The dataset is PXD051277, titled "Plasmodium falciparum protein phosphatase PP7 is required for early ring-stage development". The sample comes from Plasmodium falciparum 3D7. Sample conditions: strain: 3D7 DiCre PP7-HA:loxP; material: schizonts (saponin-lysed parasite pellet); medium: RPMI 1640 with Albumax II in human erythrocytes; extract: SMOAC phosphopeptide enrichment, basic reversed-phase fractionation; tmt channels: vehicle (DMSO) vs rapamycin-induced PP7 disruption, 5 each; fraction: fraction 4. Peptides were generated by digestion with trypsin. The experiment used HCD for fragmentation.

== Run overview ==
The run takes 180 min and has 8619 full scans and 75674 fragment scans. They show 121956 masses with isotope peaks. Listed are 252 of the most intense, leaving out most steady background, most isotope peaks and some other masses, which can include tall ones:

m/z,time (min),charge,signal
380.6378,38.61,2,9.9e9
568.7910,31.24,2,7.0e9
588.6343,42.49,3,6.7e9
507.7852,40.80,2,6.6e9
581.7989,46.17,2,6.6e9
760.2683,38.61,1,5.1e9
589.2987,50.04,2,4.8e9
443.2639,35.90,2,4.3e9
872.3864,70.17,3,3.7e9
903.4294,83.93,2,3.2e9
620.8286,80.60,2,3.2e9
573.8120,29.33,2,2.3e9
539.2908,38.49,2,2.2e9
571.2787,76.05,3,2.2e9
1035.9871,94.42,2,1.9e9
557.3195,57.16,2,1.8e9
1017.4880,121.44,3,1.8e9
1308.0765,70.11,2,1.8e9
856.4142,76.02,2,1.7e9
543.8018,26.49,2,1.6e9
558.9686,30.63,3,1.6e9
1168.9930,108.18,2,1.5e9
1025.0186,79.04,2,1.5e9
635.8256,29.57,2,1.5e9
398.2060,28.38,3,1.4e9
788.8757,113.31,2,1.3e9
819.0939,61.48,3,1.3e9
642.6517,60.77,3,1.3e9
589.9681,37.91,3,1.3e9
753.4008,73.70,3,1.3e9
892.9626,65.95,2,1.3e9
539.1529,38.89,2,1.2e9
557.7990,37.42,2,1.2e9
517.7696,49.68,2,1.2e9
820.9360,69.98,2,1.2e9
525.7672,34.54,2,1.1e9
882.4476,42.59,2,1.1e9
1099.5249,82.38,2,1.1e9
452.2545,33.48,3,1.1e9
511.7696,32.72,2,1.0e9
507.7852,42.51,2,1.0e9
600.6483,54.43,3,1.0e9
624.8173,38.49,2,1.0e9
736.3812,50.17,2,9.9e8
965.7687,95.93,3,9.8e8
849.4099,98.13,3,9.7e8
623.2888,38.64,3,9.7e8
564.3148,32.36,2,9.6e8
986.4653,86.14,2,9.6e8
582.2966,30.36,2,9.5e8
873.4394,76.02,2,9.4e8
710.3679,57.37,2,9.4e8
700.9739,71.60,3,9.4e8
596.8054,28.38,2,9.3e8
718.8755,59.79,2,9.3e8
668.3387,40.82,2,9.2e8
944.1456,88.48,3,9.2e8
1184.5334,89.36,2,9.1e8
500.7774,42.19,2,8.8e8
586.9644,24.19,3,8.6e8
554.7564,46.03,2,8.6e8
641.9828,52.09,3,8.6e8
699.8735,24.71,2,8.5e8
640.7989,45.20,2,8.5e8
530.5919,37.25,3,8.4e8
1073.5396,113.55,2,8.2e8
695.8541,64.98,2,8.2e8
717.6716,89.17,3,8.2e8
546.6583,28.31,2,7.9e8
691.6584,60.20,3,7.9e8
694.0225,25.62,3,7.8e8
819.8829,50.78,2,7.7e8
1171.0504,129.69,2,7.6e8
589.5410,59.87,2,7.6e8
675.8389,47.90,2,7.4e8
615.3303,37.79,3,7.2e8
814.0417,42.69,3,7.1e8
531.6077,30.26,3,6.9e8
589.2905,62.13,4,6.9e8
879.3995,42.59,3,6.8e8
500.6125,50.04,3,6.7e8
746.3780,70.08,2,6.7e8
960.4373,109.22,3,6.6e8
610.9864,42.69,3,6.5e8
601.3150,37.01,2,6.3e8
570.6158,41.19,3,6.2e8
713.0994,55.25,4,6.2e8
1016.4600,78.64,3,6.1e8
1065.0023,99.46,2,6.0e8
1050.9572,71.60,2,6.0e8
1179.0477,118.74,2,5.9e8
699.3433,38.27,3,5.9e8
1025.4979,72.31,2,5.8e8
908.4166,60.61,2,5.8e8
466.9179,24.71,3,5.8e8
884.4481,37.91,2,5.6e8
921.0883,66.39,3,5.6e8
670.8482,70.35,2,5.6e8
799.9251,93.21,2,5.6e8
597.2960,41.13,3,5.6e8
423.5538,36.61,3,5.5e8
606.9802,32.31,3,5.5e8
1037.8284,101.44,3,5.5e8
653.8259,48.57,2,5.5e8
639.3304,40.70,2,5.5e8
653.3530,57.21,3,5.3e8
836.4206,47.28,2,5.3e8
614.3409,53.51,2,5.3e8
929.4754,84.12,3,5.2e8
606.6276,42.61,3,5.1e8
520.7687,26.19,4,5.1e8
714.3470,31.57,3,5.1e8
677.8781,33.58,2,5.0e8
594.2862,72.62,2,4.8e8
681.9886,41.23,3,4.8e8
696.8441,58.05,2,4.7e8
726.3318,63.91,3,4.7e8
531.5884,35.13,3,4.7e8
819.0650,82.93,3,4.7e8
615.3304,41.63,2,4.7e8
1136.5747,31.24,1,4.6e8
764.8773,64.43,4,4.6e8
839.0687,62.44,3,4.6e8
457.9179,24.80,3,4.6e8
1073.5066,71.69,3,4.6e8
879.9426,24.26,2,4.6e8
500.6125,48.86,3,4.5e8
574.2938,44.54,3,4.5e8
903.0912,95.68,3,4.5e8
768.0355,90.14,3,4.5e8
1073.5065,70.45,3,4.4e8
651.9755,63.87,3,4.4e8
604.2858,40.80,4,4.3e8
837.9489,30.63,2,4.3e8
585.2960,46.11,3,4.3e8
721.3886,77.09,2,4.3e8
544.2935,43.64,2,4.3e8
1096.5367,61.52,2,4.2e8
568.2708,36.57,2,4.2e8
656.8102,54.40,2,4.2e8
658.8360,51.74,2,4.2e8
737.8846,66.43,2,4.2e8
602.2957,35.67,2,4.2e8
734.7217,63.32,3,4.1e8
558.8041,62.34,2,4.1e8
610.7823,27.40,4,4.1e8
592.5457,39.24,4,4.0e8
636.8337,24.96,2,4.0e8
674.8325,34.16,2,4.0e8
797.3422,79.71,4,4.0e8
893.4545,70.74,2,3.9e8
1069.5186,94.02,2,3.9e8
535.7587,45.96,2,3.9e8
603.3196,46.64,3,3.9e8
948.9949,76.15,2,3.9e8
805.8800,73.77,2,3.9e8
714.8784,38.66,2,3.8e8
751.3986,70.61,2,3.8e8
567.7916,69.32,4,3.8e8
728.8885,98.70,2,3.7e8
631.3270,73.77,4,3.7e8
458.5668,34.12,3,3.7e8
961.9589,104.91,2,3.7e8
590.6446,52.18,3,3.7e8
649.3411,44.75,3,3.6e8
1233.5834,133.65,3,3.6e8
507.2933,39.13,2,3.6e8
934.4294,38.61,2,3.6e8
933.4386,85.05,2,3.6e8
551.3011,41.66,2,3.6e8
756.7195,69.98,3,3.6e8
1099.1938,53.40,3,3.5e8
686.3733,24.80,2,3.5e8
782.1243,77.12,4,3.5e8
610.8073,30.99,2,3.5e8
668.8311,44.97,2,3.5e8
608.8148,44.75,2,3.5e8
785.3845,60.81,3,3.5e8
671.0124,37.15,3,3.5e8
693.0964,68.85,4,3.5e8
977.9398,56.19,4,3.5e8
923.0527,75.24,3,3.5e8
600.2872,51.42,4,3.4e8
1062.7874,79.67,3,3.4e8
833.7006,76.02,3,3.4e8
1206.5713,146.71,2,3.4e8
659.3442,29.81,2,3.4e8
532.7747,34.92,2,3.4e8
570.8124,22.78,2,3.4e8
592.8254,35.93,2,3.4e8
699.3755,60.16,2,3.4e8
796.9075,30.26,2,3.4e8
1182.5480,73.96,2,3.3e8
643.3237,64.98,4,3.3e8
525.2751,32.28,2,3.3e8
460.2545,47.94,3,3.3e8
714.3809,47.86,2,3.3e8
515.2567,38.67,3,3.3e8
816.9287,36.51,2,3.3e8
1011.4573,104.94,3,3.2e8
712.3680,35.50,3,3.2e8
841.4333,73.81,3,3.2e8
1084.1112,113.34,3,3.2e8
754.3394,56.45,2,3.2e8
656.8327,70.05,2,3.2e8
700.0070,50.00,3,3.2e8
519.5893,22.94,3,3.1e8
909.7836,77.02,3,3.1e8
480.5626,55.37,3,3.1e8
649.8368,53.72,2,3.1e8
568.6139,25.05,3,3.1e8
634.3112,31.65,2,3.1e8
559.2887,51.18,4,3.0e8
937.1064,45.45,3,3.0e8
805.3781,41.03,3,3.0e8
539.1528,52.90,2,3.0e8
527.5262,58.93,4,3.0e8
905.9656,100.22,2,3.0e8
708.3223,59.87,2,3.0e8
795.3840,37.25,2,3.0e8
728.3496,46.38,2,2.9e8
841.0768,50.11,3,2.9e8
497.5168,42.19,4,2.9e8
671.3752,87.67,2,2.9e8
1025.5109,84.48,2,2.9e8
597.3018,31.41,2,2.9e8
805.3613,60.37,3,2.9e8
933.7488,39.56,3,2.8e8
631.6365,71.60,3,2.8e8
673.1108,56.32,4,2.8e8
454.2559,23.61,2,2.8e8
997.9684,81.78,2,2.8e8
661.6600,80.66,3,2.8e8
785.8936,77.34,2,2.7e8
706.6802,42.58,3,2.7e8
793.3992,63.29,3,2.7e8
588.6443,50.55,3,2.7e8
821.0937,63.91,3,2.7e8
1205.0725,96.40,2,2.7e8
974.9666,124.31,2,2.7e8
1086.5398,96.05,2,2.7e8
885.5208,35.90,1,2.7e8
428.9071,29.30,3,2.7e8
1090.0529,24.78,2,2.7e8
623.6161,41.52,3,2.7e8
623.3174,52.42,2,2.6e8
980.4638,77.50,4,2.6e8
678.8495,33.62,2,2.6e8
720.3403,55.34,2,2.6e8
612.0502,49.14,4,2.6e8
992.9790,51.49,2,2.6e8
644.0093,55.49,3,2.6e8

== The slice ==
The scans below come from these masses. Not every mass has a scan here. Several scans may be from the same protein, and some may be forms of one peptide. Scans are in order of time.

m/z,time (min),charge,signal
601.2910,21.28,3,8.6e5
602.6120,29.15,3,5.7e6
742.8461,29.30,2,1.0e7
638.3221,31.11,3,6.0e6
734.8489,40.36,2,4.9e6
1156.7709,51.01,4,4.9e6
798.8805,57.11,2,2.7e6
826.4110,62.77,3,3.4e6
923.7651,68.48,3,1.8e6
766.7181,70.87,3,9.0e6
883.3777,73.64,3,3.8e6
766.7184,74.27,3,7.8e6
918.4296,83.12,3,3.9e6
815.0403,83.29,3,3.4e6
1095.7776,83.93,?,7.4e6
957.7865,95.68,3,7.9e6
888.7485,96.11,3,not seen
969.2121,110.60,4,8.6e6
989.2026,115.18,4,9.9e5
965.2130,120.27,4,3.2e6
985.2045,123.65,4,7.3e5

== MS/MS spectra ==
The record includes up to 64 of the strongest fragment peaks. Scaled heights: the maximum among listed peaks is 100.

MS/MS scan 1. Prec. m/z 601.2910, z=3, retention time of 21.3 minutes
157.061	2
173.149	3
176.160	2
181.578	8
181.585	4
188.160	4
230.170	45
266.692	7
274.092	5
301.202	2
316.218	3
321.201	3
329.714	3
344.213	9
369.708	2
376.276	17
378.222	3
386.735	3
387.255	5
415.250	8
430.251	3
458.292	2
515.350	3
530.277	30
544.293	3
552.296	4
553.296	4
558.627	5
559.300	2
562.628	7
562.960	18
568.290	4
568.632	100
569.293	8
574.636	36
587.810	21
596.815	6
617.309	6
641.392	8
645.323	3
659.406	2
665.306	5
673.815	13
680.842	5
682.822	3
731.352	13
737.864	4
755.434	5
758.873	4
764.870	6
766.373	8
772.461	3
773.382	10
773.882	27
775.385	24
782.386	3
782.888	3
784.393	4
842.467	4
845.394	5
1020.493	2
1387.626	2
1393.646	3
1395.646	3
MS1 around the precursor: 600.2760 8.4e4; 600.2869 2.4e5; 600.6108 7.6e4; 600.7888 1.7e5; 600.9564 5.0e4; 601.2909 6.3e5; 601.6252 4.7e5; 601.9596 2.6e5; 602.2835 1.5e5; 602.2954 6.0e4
Ion assignments:
ion	m/z
y1	376.28
y2++	266.69
y10	1387.63
b1	344.21
b2	415.25
b3	530.28
b4	617.31
b5	731.35
b6	845.39
y2-NH3	515.35
y3-H3PO4++	301.20
y4-H3PO4++	329.71
y5-H3PO4	772.46
y5-H3PO4++	386.74
y6-H3PO4++	430.25
y8-H3PO4++	544.29
y9-H3PO4++	587.81
y10-H3PO4++	645.32
y11-H3PO4++	680.84
a1	316.22
a2	387.26
parent-H3PO4+++	568.63
cleaved tag	230.17
Assignment: [+229.1629]-NADSNNSNGS[+79.9663]RK[+229.1629] (99%)

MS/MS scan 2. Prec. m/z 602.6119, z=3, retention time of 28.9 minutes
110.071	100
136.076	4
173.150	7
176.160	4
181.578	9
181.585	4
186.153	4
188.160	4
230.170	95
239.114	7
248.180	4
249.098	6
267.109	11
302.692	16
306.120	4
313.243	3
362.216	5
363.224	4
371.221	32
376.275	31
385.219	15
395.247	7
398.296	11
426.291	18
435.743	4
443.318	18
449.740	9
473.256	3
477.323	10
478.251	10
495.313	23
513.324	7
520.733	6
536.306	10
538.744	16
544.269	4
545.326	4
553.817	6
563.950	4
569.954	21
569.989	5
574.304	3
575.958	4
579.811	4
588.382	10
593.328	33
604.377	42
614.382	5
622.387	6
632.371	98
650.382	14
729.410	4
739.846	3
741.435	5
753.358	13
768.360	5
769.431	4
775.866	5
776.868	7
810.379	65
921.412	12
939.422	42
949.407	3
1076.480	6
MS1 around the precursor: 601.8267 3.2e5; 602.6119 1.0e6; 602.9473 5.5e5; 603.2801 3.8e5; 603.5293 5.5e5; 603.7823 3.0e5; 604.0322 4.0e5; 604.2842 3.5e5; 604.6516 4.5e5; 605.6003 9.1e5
Ion assignments:
ion	m/z
y1	376.28
y2	536.31
y3	593.33
y4	753.36
y5	810.38
y6	939.42
y7	1076.48
y7++	538.74
b2	426.29
y6-H2O	921.41
b3-H3PO4	495.31
b4-H3PO4	632.37
b5-H3PO4	769.43
b5-H3PO4++	385.22
b6-H3PO4++	449.74
b7-H3PO4++	478.25
a2	398.30
parent-H3PO4+++	569.95
int(HE-CO)	239.11
int(HE-H2O)	249.10
int(HE)	267.11
immonium H	110.07
cleaved tag	230.17
Assignment: [+229.1629]-PVS[+79.9663]HHEGC[+57.0215]GC[+57.0215]K[+229.1629] (99%)

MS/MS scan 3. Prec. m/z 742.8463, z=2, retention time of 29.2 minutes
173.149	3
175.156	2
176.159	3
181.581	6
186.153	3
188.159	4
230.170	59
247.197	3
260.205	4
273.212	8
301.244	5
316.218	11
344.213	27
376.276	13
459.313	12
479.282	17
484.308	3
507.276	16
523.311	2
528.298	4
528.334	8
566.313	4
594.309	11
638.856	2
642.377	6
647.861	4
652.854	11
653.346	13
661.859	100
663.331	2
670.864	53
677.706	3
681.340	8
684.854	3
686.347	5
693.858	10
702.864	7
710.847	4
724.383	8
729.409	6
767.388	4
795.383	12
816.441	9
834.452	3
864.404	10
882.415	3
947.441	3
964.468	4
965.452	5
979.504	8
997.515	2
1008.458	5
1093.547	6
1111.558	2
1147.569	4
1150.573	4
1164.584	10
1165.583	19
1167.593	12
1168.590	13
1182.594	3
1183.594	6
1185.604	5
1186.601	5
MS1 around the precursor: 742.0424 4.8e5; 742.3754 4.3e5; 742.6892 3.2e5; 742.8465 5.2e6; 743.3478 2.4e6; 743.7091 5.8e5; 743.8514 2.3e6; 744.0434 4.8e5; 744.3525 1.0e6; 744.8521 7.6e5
Ion assignments:
ion	m/z
y1	376.28
y2	523.31
b1	344.21
b2	507.28
b3	594.31
b4	681.34
b5	795.38
y2-CH4SO	459.31
b4-H2O	663.33
b6-H3PO4	864.40
a1	316.22
a2	479.28
a3	566.31
a4	653.35
a5	767.39
parent-H3PO4++	693.86
parent-CH4SO++	710.85
cleaved tag	230.17
Assignment: [+229.1629]-NYSSNS[+79.9663]M[+15.9949]K[+229.1629] (90%); or [+229.1629]-NYSS[+79.9663]NSM[+15.9949]K[+229.1629] (10%)

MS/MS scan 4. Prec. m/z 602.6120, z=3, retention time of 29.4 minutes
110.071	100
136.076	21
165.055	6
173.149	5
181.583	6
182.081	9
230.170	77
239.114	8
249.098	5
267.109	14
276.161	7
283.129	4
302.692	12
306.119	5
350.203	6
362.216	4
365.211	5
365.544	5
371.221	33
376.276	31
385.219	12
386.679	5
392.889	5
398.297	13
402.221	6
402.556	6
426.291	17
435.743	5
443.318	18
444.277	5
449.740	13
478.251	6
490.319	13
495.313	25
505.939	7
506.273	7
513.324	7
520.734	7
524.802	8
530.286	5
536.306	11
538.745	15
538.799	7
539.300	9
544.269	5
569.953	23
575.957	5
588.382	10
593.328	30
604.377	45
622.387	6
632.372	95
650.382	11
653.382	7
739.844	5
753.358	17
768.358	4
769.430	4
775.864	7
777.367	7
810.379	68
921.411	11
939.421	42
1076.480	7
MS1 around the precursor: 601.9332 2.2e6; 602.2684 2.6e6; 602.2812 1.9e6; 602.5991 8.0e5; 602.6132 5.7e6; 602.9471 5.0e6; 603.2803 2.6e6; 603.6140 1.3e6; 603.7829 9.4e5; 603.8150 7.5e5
Same precursor as scan 2. The peaks in common include scan 2's y1, y2, y3, y4, y5, y6, y7 and y7++.
Ion assignments:
ion	m/z
y1	376.28
y2	536.31
y3	593.33
y4	753.36
y5	810.38
y6	939.42
y7	1076.48
y7++	538.75
b2	426.29
y6-H2O	921.41
b3-H3PO4	495.31
b4-H3PO4	632.37
b5-H3PO4	769.43
b5-H3PO4++	385.22
b6-H3PO4++	449.74
b7-H3PO4++	478.25
a2	398.30
parent-H3PO4+++	569.95
int(HE-CO)	239.11
int(HE-H2O)	249.10
int(HE)	267.11
immonium H	110.07
cleaved tag	230.17
Assignment: [+229.1629]-PVS[+79.9663]HHEGC[+57.0215]GC[+57.0215]K[+229.1629] (99%)

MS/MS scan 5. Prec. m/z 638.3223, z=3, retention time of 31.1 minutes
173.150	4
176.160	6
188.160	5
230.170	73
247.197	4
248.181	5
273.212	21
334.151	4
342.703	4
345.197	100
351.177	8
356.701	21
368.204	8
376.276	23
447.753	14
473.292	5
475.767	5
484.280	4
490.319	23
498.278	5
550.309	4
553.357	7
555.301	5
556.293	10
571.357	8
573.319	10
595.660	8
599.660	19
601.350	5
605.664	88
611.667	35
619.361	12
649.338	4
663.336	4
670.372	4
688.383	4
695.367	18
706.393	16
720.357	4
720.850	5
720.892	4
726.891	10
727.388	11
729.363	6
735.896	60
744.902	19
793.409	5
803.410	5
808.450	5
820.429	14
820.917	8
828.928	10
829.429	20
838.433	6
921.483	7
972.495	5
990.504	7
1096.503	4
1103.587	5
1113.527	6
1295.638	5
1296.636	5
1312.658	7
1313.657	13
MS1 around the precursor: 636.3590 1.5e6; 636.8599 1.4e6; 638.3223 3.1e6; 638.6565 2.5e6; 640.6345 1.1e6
Ion assignments:
ion	m/z
y1	376.28
y2	490.32
y3	619.36
y4	706.39
y5	820.43
y6	921.48
b1	345.20
b3	556.29
b4++	356.70
y2-NH3	473.29
y3-H2O	601.35
y4-H2O	688.38
y5-NH3	803.41
y7-H3PO4	990.50
y8-H3PO4	1103.59
y11-H3PO4++	735.90
b4-NH3	695.37
b5-NH3	808.45
b6-H3PO4++	447.75
b7-H3PO4++	498.28
b8-H3PO4++	555.30
b10-H3PO4++	663.34
b11-H3PO4++	720.36
parent-H3PO4+++	605.66
int(PNR)	368.20
cleaved tag	230.17
Assignment: [+229.1629]-DPNRIS[+79.9663]TNSENK[+229.1629] (99%)

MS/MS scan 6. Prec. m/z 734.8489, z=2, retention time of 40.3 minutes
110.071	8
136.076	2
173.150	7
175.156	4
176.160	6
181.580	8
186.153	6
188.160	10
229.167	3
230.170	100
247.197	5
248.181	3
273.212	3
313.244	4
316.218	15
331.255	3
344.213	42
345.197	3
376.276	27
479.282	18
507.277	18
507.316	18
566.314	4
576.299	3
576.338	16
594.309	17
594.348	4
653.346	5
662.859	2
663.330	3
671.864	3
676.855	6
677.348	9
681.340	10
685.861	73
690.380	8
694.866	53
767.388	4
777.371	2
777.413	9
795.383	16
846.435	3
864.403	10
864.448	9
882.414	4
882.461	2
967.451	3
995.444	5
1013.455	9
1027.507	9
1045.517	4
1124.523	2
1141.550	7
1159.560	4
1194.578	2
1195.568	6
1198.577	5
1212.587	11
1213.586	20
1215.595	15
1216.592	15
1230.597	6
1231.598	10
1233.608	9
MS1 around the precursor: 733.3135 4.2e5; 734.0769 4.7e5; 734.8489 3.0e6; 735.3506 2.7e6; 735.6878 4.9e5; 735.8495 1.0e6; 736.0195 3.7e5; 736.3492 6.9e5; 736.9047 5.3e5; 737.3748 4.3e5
Relative to scan 3, this peptide measures about 15.99 Da lighter. The peaks in common include that scan's b1, b2, b3, b4, b5 and y1. Shifted by that mass: that scan's y2 to 507.32.
Ion assignments:
ion	m/z
y1	376.28
y2	507.32
b1	344.21
b2	507.28
b3	594.31
b4	681.34
b5	795.38
y3-H3PO4	576.34
y4-H3PO4	690.38
y5-H3PO4	777.41
y6-H3PO4	864.45
y7-H3PO4	1027.51
b3-H2O	576.30
b4-H2O	663.33
b5-H2O	777.37
b6-H3PO4	864.40
b7-H3PO4	995.44
a1	316.22
a2	479.28
a3	566.31
a4	653.35
a5	767.39
parent-H3PO4++	685.86
immonium Y	136.08
cleaved tag	230.17
Assignment: [+229.1629]-NYSSNS[+79.9663]MK[+229.1629] (99%)

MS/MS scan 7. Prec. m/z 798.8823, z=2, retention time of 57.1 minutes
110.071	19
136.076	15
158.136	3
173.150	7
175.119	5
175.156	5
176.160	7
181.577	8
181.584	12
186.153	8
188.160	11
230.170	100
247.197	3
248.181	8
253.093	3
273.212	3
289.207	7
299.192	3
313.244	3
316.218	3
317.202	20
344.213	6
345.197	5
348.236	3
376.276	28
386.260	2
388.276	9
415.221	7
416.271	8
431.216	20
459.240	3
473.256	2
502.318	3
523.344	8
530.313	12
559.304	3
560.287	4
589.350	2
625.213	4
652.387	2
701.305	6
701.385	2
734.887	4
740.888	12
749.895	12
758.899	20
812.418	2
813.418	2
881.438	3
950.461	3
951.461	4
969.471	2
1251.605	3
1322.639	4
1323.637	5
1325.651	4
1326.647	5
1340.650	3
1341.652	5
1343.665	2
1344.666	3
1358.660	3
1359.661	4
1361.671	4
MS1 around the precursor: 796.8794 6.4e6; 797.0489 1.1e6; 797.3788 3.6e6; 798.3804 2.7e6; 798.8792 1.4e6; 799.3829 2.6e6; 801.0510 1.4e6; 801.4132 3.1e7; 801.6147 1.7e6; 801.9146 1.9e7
Ion assignments:
ion	m/z
y1	376.28
y2	523.34
y3	652.39
y4	812.42
b1	317.20
b2	416.27
b3	530.31
y5-H3PO4	881.44
a1	289.21
a2	388.28
a3	502.32
cleaved tag	230.17
y4 M+1	813.42
Assignment: [+229.1629]-SVNSS[+79.9663]C[+57.0215]EFK[+229.1629] selected as M+1 (55%); or [+229.1629]-SVNS[+79.9663]SC[+57.0215]EFK[+229.1629] selected as M+1 (40%)

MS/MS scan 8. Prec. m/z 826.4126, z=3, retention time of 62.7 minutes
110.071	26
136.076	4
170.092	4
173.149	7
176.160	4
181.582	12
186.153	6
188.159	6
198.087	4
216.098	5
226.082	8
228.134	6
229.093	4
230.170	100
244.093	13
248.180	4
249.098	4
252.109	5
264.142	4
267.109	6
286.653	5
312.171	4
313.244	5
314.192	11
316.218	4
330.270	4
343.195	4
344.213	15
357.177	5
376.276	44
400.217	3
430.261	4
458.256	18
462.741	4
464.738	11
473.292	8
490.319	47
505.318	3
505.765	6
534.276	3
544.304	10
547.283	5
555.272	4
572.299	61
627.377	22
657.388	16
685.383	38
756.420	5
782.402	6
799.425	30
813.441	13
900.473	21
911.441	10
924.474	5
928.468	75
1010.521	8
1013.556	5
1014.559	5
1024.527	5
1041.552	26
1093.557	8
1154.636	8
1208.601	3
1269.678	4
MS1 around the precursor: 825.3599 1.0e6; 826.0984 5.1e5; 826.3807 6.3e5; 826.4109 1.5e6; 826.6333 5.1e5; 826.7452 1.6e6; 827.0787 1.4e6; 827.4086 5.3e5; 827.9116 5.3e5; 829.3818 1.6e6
Ion assignments:
ion	m/z
y1	376.28
y2	490.32
y3	627.38
y3++	314.19
y4	756.42
y5	813.44
b1	344.21
b2	458.26
b3	572.30
b4	685.38
b5	799.43
b6	928.47
b7	1041.55
b8	1154.64
y2-NH3	473.29
y6-NH3	924.47
y6-NH3++	462.74
y7-H3PO4	1010.52
y7-H3PO4++	505.77
b3-NH3	555.27
b5-NH3	782.40
b6-NH3	911.44
b7-NH3	1024.53
a1	316.22
a2	430.26
a3	544.30
a4	657.39
a6	900.47
a7	1013.56
int(NT-H2O)	198.09
int(NT)	216.10
int(NE-H2O)	226.08
int(NI)	228.13
int(NN)	229.09
int(NE)	244.09
int(EH-H2O)	249.10
int(HN)	252.11
int(EH)	267.11
int(INE)	357.18
immonium H	110.07
cleaved tag	230.17
a7 M+1	1014.56
Assignment: [+229.1629]-NNNINEIINTS[+79.9663]QGEHNK[+229.1629] (95%)

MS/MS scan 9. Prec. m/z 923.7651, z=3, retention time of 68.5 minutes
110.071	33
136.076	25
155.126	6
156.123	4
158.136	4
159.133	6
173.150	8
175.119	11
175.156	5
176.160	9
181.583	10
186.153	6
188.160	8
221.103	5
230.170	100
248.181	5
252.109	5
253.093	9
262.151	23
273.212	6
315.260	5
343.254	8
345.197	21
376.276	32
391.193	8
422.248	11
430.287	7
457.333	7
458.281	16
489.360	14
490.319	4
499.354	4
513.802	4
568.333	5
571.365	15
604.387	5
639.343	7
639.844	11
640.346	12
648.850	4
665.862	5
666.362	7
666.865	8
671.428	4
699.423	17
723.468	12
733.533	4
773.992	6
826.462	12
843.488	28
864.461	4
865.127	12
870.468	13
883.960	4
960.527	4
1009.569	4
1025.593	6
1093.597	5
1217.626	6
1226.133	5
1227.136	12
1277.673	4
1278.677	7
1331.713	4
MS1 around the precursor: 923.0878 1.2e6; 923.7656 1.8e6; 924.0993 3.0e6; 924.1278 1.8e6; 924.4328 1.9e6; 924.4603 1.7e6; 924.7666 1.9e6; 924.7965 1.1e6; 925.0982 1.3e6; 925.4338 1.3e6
Ion assignments:
ion	m/z
y1	376.28
y2	489.36
y3	604.39
b1	345.20
b2	458.28
b3	571.37
b4	699.42
a2	430.29
a4	671.43
immonium H	110.07
cleaved tag	230.17
Assignment: [+229.1629]-DIIQHNTNDDNS[+79.9663]LM[+15.9949]NDDIK[+229.1629] (65%); or [+229.1629]-DIIQHNT[+79.9663]NDDNSLM[+15.9949]NDDIK[+229.1629] (25%)

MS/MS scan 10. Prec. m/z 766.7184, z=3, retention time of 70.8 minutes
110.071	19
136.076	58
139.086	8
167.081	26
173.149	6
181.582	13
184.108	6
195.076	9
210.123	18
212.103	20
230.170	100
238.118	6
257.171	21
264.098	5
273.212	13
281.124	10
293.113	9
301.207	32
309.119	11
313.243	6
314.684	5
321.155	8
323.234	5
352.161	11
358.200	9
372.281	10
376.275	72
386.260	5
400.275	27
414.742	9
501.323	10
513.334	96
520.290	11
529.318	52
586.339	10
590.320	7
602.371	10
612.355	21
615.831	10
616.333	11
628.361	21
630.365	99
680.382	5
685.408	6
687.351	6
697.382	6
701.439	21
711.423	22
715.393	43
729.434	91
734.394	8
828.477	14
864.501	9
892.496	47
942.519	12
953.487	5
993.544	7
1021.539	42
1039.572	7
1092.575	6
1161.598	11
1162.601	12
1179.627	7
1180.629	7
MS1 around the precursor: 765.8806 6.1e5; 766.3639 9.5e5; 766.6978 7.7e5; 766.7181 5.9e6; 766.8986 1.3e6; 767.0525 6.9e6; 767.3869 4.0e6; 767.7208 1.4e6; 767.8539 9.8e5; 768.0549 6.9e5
Ion assignments:
ion	m/z
y1	376.28
y2	513.33
y2++	257.17
y3	628.36
y3++	314.68
y4	715.39
y4++	358.20
y5	828.48
y5++	414.74
y6	942.52
y7	1039.57
y7++	520.29
b1	301.21
b2	400.28
b3	529.32
b4	630.37
b5	729.43
b6	892.50
b7	1021.54
b8	1092.58
y4-H2O	697.38
y9-H3PO4	1179.63
y9-H3PO4++	590.32
b4-H2O	612.36
b5-H2O	711.42
b9-H3PO4	1161.60
a1	273.21
a2	372.28
a3	501.32
a4	602.37
a5	701.44
a6	864.50
a7	993.54
int(PN-CO)	184.11
int(PN)	212.10
int(YE)	293.11
immonium H	110.07
immonium Y	136.08
cleaved tag	230.17
b9-H3PO4 M+1	1162.60
y9-H3PO4 M+1	1180.63
Assignment: [+229.1629]-AVETVYEAS[+79.9663]PNLSDHK[+229.1629] (99%)

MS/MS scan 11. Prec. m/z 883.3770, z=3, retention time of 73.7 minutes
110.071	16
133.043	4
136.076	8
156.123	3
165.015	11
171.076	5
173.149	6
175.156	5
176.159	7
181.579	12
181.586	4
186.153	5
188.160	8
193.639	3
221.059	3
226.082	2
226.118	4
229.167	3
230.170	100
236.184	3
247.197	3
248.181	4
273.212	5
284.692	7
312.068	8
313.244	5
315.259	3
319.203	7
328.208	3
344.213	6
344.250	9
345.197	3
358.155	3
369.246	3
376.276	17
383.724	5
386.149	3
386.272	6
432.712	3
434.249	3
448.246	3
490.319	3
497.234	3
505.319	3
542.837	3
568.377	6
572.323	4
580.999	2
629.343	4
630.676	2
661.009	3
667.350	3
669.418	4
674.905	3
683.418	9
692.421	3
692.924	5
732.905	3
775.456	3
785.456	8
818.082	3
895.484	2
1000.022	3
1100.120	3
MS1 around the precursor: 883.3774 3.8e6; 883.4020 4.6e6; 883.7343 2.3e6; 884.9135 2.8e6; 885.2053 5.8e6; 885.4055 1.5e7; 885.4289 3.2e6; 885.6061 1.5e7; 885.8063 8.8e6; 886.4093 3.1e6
Ion assignments: no ion series assigned
Assignment: unidentified

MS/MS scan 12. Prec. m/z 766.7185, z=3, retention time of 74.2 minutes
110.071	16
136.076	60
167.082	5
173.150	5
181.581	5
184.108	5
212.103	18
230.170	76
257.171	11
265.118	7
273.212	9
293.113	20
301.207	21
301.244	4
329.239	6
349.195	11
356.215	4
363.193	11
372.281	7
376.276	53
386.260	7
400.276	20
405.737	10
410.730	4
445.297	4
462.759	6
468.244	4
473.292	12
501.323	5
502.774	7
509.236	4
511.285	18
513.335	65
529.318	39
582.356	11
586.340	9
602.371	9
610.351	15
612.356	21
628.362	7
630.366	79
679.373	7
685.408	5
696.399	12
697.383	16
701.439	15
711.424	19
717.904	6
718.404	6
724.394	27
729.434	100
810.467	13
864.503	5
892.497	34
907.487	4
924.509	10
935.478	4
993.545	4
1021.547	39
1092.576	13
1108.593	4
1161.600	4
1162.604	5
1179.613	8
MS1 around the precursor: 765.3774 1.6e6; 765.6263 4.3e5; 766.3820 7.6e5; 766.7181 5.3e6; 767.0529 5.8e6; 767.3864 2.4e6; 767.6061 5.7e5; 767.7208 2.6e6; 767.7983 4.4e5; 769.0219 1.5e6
The same precursor as scan 10, but 3 min later. A modification may sit on another residue here, which would move the fragments between the two sites. The peaks in common include scan 10's b5, b6, b7, b8, y1, y2, y2++ and y3.
Ion assignments:
ion	m/z
y1	376.28
y2	513.34
y2++	257.17
y3	628.36
b1	301.21
b2	400.28
b3	529.32
b4	630.37
b5	729.43
b6	892.50
b7	1021.55
b8	1092.58
b9	1179.61
y3-H2O	610.35
y4-H3PO4	697.38
y4-H3PO4++	349.20
y5-H3PO4	810.47
y5-H3PO4++	405.74
y6-H3PO4	924.51
y6-H3PO4++	462.76
y7-H3PO4++	511.29
y8-H3PO4	1108.59
b4-H2O	612.36
b5-H2O	711.42
b9-H2O	1161.60
a1	273.21
a2	372.28
a3	501.32
a4	602.37
a5	701.44
a6	864.50
a7	993.55
int(PN-CO)	184.11
int(PN)	212.10
int(YE-CO)	265.12
int(YE)	293.11
immonium H	110.07
immonium Y	136.08
cleaved tag	230.17
b9-H2O M+1	1162.60
Assignment: [+229.1629]-AVETVYEASPNLS[+79.9663]DHK[+229.1629] (99%)

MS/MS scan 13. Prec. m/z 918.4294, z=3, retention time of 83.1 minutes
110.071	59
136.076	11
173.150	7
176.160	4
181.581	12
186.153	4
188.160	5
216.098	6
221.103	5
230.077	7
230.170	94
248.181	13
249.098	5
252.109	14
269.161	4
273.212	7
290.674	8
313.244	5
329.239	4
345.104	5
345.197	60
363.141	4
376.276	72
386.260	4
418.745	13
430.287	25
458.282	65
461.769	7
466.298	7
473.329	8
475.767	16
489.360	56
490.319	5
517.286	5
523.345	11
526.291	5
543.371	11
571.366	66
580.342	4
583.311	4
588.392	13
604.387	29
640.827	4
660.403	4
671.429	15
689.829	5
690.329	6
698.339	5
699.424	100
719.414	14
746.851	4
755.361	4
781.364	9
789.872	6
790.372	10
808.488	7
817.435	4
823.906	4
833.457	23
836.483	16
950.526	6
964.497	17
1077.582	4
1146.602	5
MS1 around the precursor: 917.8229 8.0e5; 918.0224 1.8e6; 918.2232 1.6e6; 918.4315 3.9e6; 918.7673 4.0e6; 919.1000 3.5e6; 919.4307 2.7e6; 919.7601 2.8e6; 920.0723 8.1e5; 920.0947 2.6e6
Ion assignments:
ion	m/z
y1	376.28
y2	489.36
y3	604.39
y4	719.41
y5	833.46
y6	964.50
y7	1077.58
b1	345.20
b2	458.28
b3	571.37
b4	699.42
b5	836.48
b5++	418.75
b6	950.53
b6++	475.77
b7++	526.29
b8++	583.31
b9++	640.83
b10++	698.34
b11++	755.36
y8-H3PO4	1146.60
b7-H2O++	517.29
b10-NH3++	689.83
b11-NH3++	746.85
b12-H3PO4++	789.87
a2	430.29
a3	543.37
a4	671.43
a5	808.49
int(NT)	216.10
int(ND)	230.08
int(HN)	252.11
int(NDD)	345.10
immonium H	110.07
cleaved tag	230.17
b10-NH3++ M+1	690.33
b12-H3PO4++ M+1	790.37
Assignment: [+229.1629]-DIIQHNTNDDNS[+79.9663]LMNDDIK[+229.1629] (99%)

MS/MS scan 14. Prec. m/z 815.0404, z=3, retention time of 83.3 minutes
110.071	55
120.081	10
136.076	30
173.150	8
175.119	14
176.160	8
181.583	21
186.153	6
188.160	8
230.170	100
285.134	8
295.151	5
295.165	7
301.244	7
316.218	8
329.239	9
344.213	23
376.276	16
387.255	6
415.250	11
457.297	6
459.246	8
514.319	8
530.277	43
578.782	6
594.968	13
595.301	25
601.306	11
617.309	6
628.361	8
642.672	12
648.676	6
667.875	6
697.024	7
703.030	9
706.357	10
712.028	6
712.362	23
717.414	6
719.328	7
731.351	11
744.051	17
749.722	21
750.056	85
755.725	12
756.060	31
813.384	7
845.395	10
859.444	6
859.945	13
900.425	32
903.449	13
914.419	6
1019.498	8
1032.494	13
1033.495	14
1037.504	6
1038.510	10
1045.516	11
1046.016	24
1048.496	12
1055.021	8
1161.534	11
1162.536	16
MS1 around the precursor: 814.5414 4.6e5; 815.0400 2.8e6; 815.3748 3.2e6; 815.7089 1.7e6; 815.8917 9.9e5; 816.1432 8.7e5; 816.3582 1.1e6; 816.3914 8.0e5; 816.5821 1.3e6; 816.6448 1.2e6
Against scan 1, the neutral mass is about 641.25 Da heavier. The peaks in common include scan 1's b1, b2, b3, b4, b5 and b6.
Ion assignments:
ion	m/z
y2	295.17
b1	344.21
b2	415.25
b3	530.28
b4	617.31
b5	731.35
b6	845.40
b7-H3PO4	914.42
a1	316.22
a2	387.26
immonium Y	136.08
cleaved tag	230.17
Assignment: [+229.1629]-NADSNNS[+79.9663]NGS[+79.9663]RK[+229.1629]DGIYL (80%); or something else (20%)

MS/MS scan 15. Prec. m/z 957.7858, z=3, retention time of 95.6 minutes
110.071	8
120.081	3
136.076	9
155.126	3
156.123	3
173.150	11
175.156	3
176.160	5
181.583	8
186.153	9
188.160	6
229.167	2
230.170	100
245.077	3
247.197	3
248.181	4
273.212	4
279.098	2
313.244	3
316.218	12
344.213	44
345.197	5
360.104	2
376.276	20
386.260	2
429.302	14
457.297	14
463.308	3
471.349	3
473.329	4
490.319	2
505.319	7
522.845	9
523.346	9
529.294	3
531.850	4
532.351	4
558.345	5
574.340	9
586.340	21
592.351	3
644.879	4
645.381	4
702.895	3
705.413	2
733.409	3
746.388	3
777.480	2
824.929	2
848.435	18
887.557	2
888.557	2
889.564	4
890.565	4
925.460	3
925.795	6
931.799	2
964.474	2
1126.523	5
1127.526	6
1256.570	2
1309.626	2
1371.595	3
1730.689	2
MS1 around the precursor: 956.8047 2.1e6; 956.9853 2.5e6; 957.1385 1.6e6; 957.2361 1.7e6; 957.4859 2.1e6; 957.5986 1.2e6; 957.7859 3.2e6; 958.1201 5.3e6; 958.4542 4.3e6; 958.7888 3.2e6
Ion assignments:
ion	m/z
y1	376.28
y2	505.32
b1	344.21
b2	457.30
b3	586.34
b4	733.41
b5	848.44
b7	1126.52
y3-H3PO4	574.34
y5-H3PO4++	522.85
y7-H3PO4++	644.88
a1	316.22
a2	429.30
a3	558.35
a4	705.41
int(DE)	245.08
int(DY)	279.10
int(DED)	360.10
int(LK[+229.1629])	471.35
immonium F	120.08
immonium Y	136.08
cleaved tag	230.17
y5-H3PO4++ M+1	523.35
y7-H3PO4++ M+1	645.38
b7 M+1	1127.53
Assignment: [+229.1629]-NIEFDYDEDDEDLK[+229.1629]S[+79.9663]EK[+229.1629] (98%)

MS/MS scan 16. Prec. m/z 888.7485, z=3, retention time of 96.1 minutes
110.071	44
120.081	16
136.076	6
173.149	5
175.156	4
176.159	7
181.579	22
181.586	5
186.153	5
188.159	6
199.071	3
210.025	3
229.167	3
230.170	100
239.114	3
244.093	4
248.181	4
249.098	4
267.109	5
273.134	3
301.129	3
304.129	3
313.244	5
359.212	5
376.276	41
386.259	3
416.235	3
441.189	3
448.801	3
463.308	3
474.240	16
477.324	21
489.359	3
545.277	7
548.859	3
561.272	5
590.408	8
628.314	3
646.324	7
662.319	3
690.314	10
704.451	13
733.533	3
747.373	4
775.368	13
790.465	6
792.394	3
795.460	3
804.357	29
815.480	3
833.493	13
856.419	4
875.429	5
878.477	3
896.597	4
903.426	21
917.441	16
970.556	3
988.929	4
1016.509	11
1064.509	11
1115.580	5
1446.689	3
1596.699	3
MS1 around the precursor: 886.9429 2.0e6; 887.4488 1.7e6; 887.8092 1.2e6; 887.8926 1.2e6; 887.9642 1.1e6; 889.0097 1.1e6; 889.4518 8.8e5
Ion assignments:
ion	m/z
y1	376.28
y2	477.32
y3	590.41
y4	704.45
y5	833.49
y6	970.56
b1	359.21
b2	474.24
b3	561.27
b4	690.31
b5	804.36
b6	917.44
b7	1064.51
y5-H2O	815.48
a4	662.32
int(EH-CO)	239.11
int(EN)	244.09
int(EH-H2O)	249.10
int(EH)	267.11
immonium H	110.07
immonium F	120.08
cleaved tag	230.17
Assignment: [+229.1629]-EDSENIFFS[+79.9663]EGEHENLTK[+229.1629] selected as M+1 (99%)

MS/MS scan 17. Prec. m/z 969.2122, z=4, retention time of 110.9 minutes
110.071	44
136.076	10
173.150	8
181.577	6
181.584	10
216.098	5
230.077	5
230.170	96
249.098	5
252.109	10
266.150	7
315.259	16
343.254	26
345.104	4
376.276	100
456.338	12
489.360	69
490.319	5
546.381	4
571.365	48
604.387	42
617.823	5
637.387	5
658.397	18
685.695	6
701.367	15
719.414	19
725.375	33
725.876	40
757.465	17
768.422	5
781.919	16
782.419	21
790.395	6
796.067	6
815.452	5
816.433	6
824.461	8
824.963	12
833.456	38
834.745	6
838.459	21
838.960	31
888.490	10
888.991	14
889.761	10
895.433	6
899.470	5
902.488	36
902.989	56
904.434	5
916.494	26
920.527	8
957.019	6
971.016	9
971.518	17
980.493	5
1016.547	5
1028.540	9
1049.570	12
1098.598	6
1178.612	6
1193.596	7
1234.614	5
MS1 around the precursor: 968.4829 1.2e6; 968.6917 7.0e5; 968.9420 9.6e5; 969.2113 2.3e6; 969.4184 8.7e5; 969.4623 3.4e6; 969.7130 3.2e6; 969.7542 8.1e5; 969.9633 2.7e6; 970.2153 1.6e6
Compared with scan 13, this peptide measures about 1120.55 Da heavier. The peaks in common include scan 13's y1, y2, y3, y4 and y5.
Ion assignments:
ion	m/z
y1	376.28
y2	489.36
y3	604.39
y4	719.41
y5	833.46
y6	980.49
b1	343.25
b2	456.34
b3	571.37
b4	658.40
b5	757.47
b6	920.53
b7	1049.57
b8	1178.61
b10++	725.38
b11++	781.92
b12++	838.46
b13++	902.49
b14++	971.02
b15+++	685.70
y5-H2O	815.45
y5-NH3	816.43
y6-CH4SO	916.49
a1	315.26
int(ND)	230.08
int(HN)	252.11
int(NDD)	345.10
immonium H	110.07
immonium Y	136.08
cleaved tag	230.17
b10++ M+1	725.88
b11++ M+1	782.42
b12++ M+1	838.96
b13++ M+1	902.99
b14++ M+1	971.52
Assignment: [+229.1629]-LIDSVYEERDIIQHNT[+79.9663]NDDNSLM[+15.9949]NDDIK[+229.1629] (50%); or [+229.1629]-LIDSVYEERDIIQHNTNDDNS[+79.9663]LM[+15.9949]NDDIK[+229.1629] (50%)

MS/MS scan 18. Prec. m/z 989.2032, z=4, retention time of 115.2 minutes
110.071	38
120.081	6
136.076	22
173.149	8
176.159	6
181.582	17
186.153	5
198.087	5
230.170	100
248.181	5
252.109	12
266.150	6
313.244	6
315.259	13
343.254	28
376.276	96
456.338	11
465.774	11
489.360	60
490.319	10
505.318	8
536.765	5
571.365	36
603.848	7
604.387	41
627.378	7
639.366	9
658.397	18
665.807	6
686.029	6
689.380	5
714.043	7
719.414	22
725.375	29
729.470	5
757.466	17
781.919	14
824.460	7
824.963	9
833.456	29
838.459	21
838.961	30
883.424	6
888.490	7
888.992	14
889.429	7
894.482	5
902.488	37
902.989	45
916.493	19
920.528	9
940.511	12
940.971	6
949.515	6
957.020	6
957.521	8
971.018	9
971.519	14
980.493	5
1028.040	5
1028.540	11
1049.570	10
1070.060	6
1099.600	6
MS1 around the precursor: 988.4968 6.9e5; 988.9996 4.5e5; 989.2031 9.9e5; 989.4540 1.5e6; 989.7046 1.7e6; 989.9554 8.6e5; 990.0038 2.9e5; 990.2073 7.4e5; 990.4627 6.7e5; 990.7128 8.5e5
Against scan 13, this peptide measures about 1200.52 Da heavier. Shared peaks include scan 13's y1, y2, y3, y4 and y5.
Ion assignments:
ion	m/z
y1	376.28
y2	489.36
y3	604.39
y4	719.41
y5	833.46
y6	980.49
b1	343.25
b2	456.34
b3	571.37
b4	658.40
b5	757.47
b6	920.53
b7	1049.57
b10++	725.38
b11++	781.92
b12++	838.46
b13++	902.49
b14++	971.02
b15++	1028.04
y6-CH4SO	916.49
a1	315.26
a5	729.47
int(HN)	252.11
immonium H	110.07
immonium Y	136.08
cleaved tag	230.17
b12++ M+1	838.96
b13++ M+1	902.99
b14++ M+1	971.52
b15++ M+1	1028.54
Assignment: [+229.1629]-LIDSVYEERDIIQHNT[+79.9663]NDDNS[+79.9663]LM[+15.9949]NDDIK[+229.1629] (99%)

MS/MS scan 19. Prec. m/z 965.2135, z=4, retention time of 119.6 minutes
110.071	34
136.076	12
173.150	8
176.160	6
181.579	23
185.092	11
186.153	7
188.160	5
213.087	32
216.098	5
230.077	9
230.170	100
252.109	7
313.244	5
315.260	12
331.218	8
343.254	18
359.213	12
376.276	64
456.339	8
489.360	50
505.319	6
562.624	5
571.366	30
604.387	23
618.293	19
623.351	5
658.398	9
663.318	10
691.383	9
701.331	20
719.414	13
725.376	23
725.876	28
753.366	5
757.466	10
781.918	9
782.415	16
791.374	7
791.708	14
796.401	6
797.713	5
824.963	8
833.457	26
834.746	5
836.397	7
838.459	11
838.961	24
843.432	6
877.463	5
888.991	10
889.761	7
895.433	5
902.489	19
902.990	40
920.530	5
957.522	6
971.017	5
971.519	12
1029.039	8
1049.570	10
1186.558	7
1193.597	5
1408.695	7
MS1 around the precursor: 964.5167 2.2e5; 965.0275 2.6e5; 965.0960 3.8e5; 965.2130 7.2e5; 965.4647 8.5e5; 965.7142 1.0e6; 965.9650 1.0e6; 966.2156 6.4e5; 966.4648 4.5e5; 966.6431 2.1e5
Against scan 18, this peptide measures about 95.96 Da lighter. Shared peaks include scan 18's b12++, b13++, b14++, y1, y2, y3, y4 and y5.
Ion assignments:
ion	m/z
y1	376.28
y2	489.36
y3	604.39
y4	719.41
y5	833.46
b1	343.25
b2	456.34
b3	571.37
b4	658.40
b5	757.47
b6	920.53
b7	1049.57
b10++	725.38
b11++	781.92
b12++	838.46
b13++	902.49
b14++	971.02
a1	315.26
int(NT)	216.10
int(ND)	230.08
int(HN)	252.11
immonium H	110.07
immonium Y	136.08
cleaved tag	230.17
b10++ M+1	725.88
b11++ M+1	782.42
b13++ M+1	902.99
Assignment: [+229.1629]-LIDSVYEERDIIQHNTNDDNS[+79.9663]LMNDDIK[+229.1629] (55%); or [+229.1629]-LIDSVYEERDIIQHNT[+79.9663]NDDNSLMNDDIK[+229.1629] (40%)

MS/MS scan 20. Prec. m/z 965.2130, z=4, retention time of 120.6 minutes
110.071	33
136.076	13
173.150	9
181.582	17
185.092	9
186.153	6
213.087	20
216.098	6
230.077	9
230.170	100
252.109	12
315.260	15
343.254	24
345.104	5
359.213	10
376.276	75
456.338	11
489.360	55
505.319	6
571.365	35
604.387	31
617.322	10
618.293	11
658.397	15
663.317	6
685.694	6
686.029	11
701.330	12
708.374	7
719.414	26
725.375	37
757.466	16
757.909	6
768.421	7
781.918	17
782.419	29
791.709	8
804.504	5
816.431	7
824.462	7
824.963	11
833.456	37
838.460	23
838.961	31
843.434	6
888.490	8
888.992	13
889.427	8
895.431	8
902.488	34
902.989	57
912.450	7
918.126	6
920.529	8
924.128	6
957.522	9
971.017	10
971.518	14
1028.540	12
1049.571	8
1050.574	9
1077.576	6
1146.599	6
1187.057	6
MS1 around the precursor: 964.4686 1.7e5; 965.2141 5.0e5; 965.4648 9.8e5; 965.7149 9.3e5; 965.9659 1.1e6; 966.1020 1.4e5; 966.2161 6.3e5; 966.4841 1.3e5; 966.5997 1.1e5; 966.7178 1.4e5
Relative to scan 18, the neutral mass is about 95.96 Da lighter. Shared peaks include scan 18's b12++, b13++, b14++, y1, y2, y3, y4 and y5.
Ion assignments:
ion	m/z
y1	376.28
y2	489.36
y3	604.39
y4	719.41
y5	833.46
y7	1077.58
b1	343.25
b2	456.34
b3	571.37
b4	658.40
b5	757.47
b6	920.53
b7	1049.57
b10++	725.38
b11++	781.92
b12++	838.46
b13++	902.49
b14++	971.02
b15+++	685.69
y5-NH3	816.43
y8-H3PO4	1146.60
a1	315.26
int(NT)	216.10
int(ND)	230.08
int(HN)	252.11
int(NDD)	345.10
immonium H	110.07
immonium Y	136.08
cleaved tag	230.17
b15+++ M+1	686.03
b11++ M+1	782.42
b12++ M+1	838.96
b13++ M+1	902.99
b14++ M+1	971.52
b7 M+1	1050.57
Assignment: [+229.1629]-LIDSVYEERDIIQHNTNDDNS[+79.9663]LMNDDIK[+229.1629] (75%); or [+229.1629]-LIDSVYEERDIIQHNT[+79.9663]NDDNSLMNDDIK[+229.1629] (20%)

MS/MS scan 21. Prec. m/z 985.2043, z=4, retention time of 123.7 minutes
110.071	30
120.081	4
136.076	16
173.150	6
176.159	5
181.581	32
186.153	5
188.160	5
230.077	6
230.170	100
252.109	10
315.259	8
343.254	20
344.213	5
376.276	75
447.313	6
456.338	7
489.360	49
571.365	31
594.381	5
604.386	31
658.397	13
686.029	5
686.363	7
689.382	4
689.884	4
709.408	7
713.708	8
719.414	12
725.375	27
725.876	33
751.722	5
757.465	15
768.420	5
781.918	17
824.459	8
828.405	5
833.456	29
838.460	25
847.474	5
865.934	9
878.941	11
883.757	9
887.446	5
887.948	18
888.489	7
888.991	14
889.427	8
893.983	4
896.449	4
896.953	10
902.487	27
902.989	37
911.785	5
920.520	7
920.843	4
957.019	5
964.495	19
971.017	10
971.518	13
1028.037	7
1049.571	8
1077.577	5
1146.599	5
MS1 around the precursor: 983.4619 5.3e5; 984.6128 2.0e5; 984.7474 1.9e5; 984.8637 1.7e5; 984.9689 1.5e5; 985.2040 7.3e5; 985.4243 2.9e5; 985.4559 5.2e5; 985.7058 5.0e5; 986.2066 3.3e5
Compared with scan 18, this peptide measures about 16.00 Da lighter. Shared peaks include scan 18's b13++, b14++, b15++, y1, y2, y3, y4 and y5. Moved by the same mass: that scan's y6 to 964.50.
Ion assignments:
ion	m/z
y1	376.28
y2	489.36
y3	604.39
y4	719.41
y5	833.46
y6	964.50
y7	1077.58
b1	343.25
b2	456.34
b3	571.37
b4	658.40
b5	757.47
b6	920.52
b7	1049.57
b10++	725.38
b11++	781.92
b12++	838.46
b13++	902.49
b14++	971.02
b15++	1028.04
y8-H3PO4	1146.60
b13-NH3++	893.98
a1	315.26
int(ND)	230.08
int(HN)	252.11
immonium H	110.07
immonium Y	136.08
cleaved tag	230.17
b10++ M+1	725.88
b13++ M+1	902.99
b14++ M+1	971.52
Assignment: [+229.1629]-LIDSVYEERDIIQHNT[+79.9663]NDDNS[+79.9663]LMNDDIK[+229.1629] (99%)

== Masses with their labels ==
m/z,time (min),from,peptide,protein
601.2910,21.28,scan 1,[+229.1629]-NADSNNSNGS[+79.9663]RK[+229.1629],Uncharacterized protein (Q8IBR1)
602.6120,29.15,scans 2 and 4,[+229.1629]-PVS[+79.9663]HHEGC[+57.0215]GC[+57.0215]K[+229.1629],"PITH domain-containing protein, putative (Q8IE26)"
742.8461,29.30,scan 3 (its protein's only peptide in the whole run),[+229.1629]-NYSSNS[+79.9663]M[+15.9949]K[+229.1629] (site uncertain),Uncharacterized protein (Q8I4Z6) (rests on one peptide)
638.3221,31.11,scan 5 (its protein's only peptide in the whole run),[+229.1629]-DPNRIS[+79.9663]TNSENK[+229.1629],"Coatomer subunit beta, putative (Q8ILG6) (rests on one peptide)"
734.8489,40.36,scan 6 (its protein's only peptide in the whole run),[+229.1629]-NYSSNS[+79.9663]MK[+229.1629],Uncharacterized protein (Q8I4Z6) (rests on one peptide)
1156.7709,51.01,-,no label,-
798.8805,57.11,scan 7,[+229.1629]-SVNSS[+79.9663]C[+57.0215]EFK[+229.1629] selected as M+1 (site uncertain),Uncharacterized protein (Q8IBR1)
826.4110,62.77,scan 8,[+229.1629]-NNNINEIINTS[+79.9663]QGEHNK[+229.1629],"Vacuolar fusion protein MON1, putative (Q8IDH2)"
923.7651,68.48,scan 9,[+229.1629]-DIIQHNTNDDNS[+79.9663]LM[+15.9949]NDDIK[+229.1629] (site uncertain),"Vacuolar fusion protein MON1, putative (Q8IDH2)"
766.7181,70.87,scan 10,[+229.1629]-AVETVYEAS[+79.9663]PNLSDHK[+229.1629],"PITH domain-containing protein, putative (Q8IE26)"
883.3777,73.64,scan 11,no label,-
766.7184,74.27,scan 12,[+229.1629]-AVETVYEASPNLS[+79.9663]DHK[+229.1629],"PITH domain-containing protein, putative (Q8IE26)"
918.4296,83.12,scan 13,[+229.1629]-DIIQHNTNDDNS[+79.9663]LMNDDIK[+229.1629],"Vacuolar fusion protein MON1, putative (Q8IDH2)"
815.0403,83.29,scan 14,[+229.1629]-NADSNNS[+79.9663]NGS[+79.9663]RK[+229.1629]DGIYL (uncertain),"Uncharacterized protein (Q8IBR1), if the peptide is right"
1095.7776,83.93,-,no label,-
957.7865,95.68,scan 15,[+229.1629]-NIEFDYDEDDEDLK[+229.1629]S[+79.9663]EK[+229.1629],"Vacuolar fusion protein MON1, putative (Q8IDH2)"
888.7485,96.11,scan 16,[+229.1629]-EDSENIFFS[+79.9663]EGEHENLTK[+229.1629] selected as M+1,"Vacuolar fusion protein MON1, putative (Q8IDH2)"
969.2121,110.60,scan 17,[+229.1629]-LIDSVYEERDIIQHNT[+79.9663]NDDNSLM[+15.9949]NDDIK[+229.1629] (site uncertain),"Vacuolar fusion protein MON1, putative (Q8IDH2)"
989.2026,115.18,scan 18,[+229.1629]-LIDSVYEERDIIQHNT[+79.9663]NDDNS[+79.9663]LM[+15.9949]NDDIK[+229.1629],"Vacuolar fusion protein MON1, putative (Q8IDH2)"
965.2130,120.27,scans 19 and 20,[+229.1629]-LIDSVYEERDIIQHNTNDDNS[+79.9663]LMNDDIK[+229.1629] (site uncertain),"Vacuolar fusion protein MON1, putative (Q8IDH2)"
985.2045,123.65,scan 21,[+229.1629]-LIDSVYEERDIIQHNT[+79.9663]NDDNS[+79.9663]LMNDDIK[+229.1629],"Vacuolar fusion protein MON1, putative (Q8IDH2)"

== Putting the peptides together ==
- Scans 1 and 7: 2 peptides of Uncharacterized protein (PF3D7_0719000, Q8IBR1). These scans cover residues 8-16 and 137-148 of its 153 residues. Scan 14 may belong here too.
- Scans 2, 4, 10 and 12: 2 peptides of PITH domain-containing protein, putative (PF3D7_1330000.1, Q8IE26). These scans cover residues 2-12 and 176-191 of its 206 residues.
- Scans 8, 9, 13, 15, 16, 17, 18, 19, 20 and 21: 5 peptides of Vacuolar fusion protein MON1, putative (PF3D7_1352800, Q8IDH2). These scans cover residues 31-58, 269-286, 319-335 and 409-425 of its 884 residues.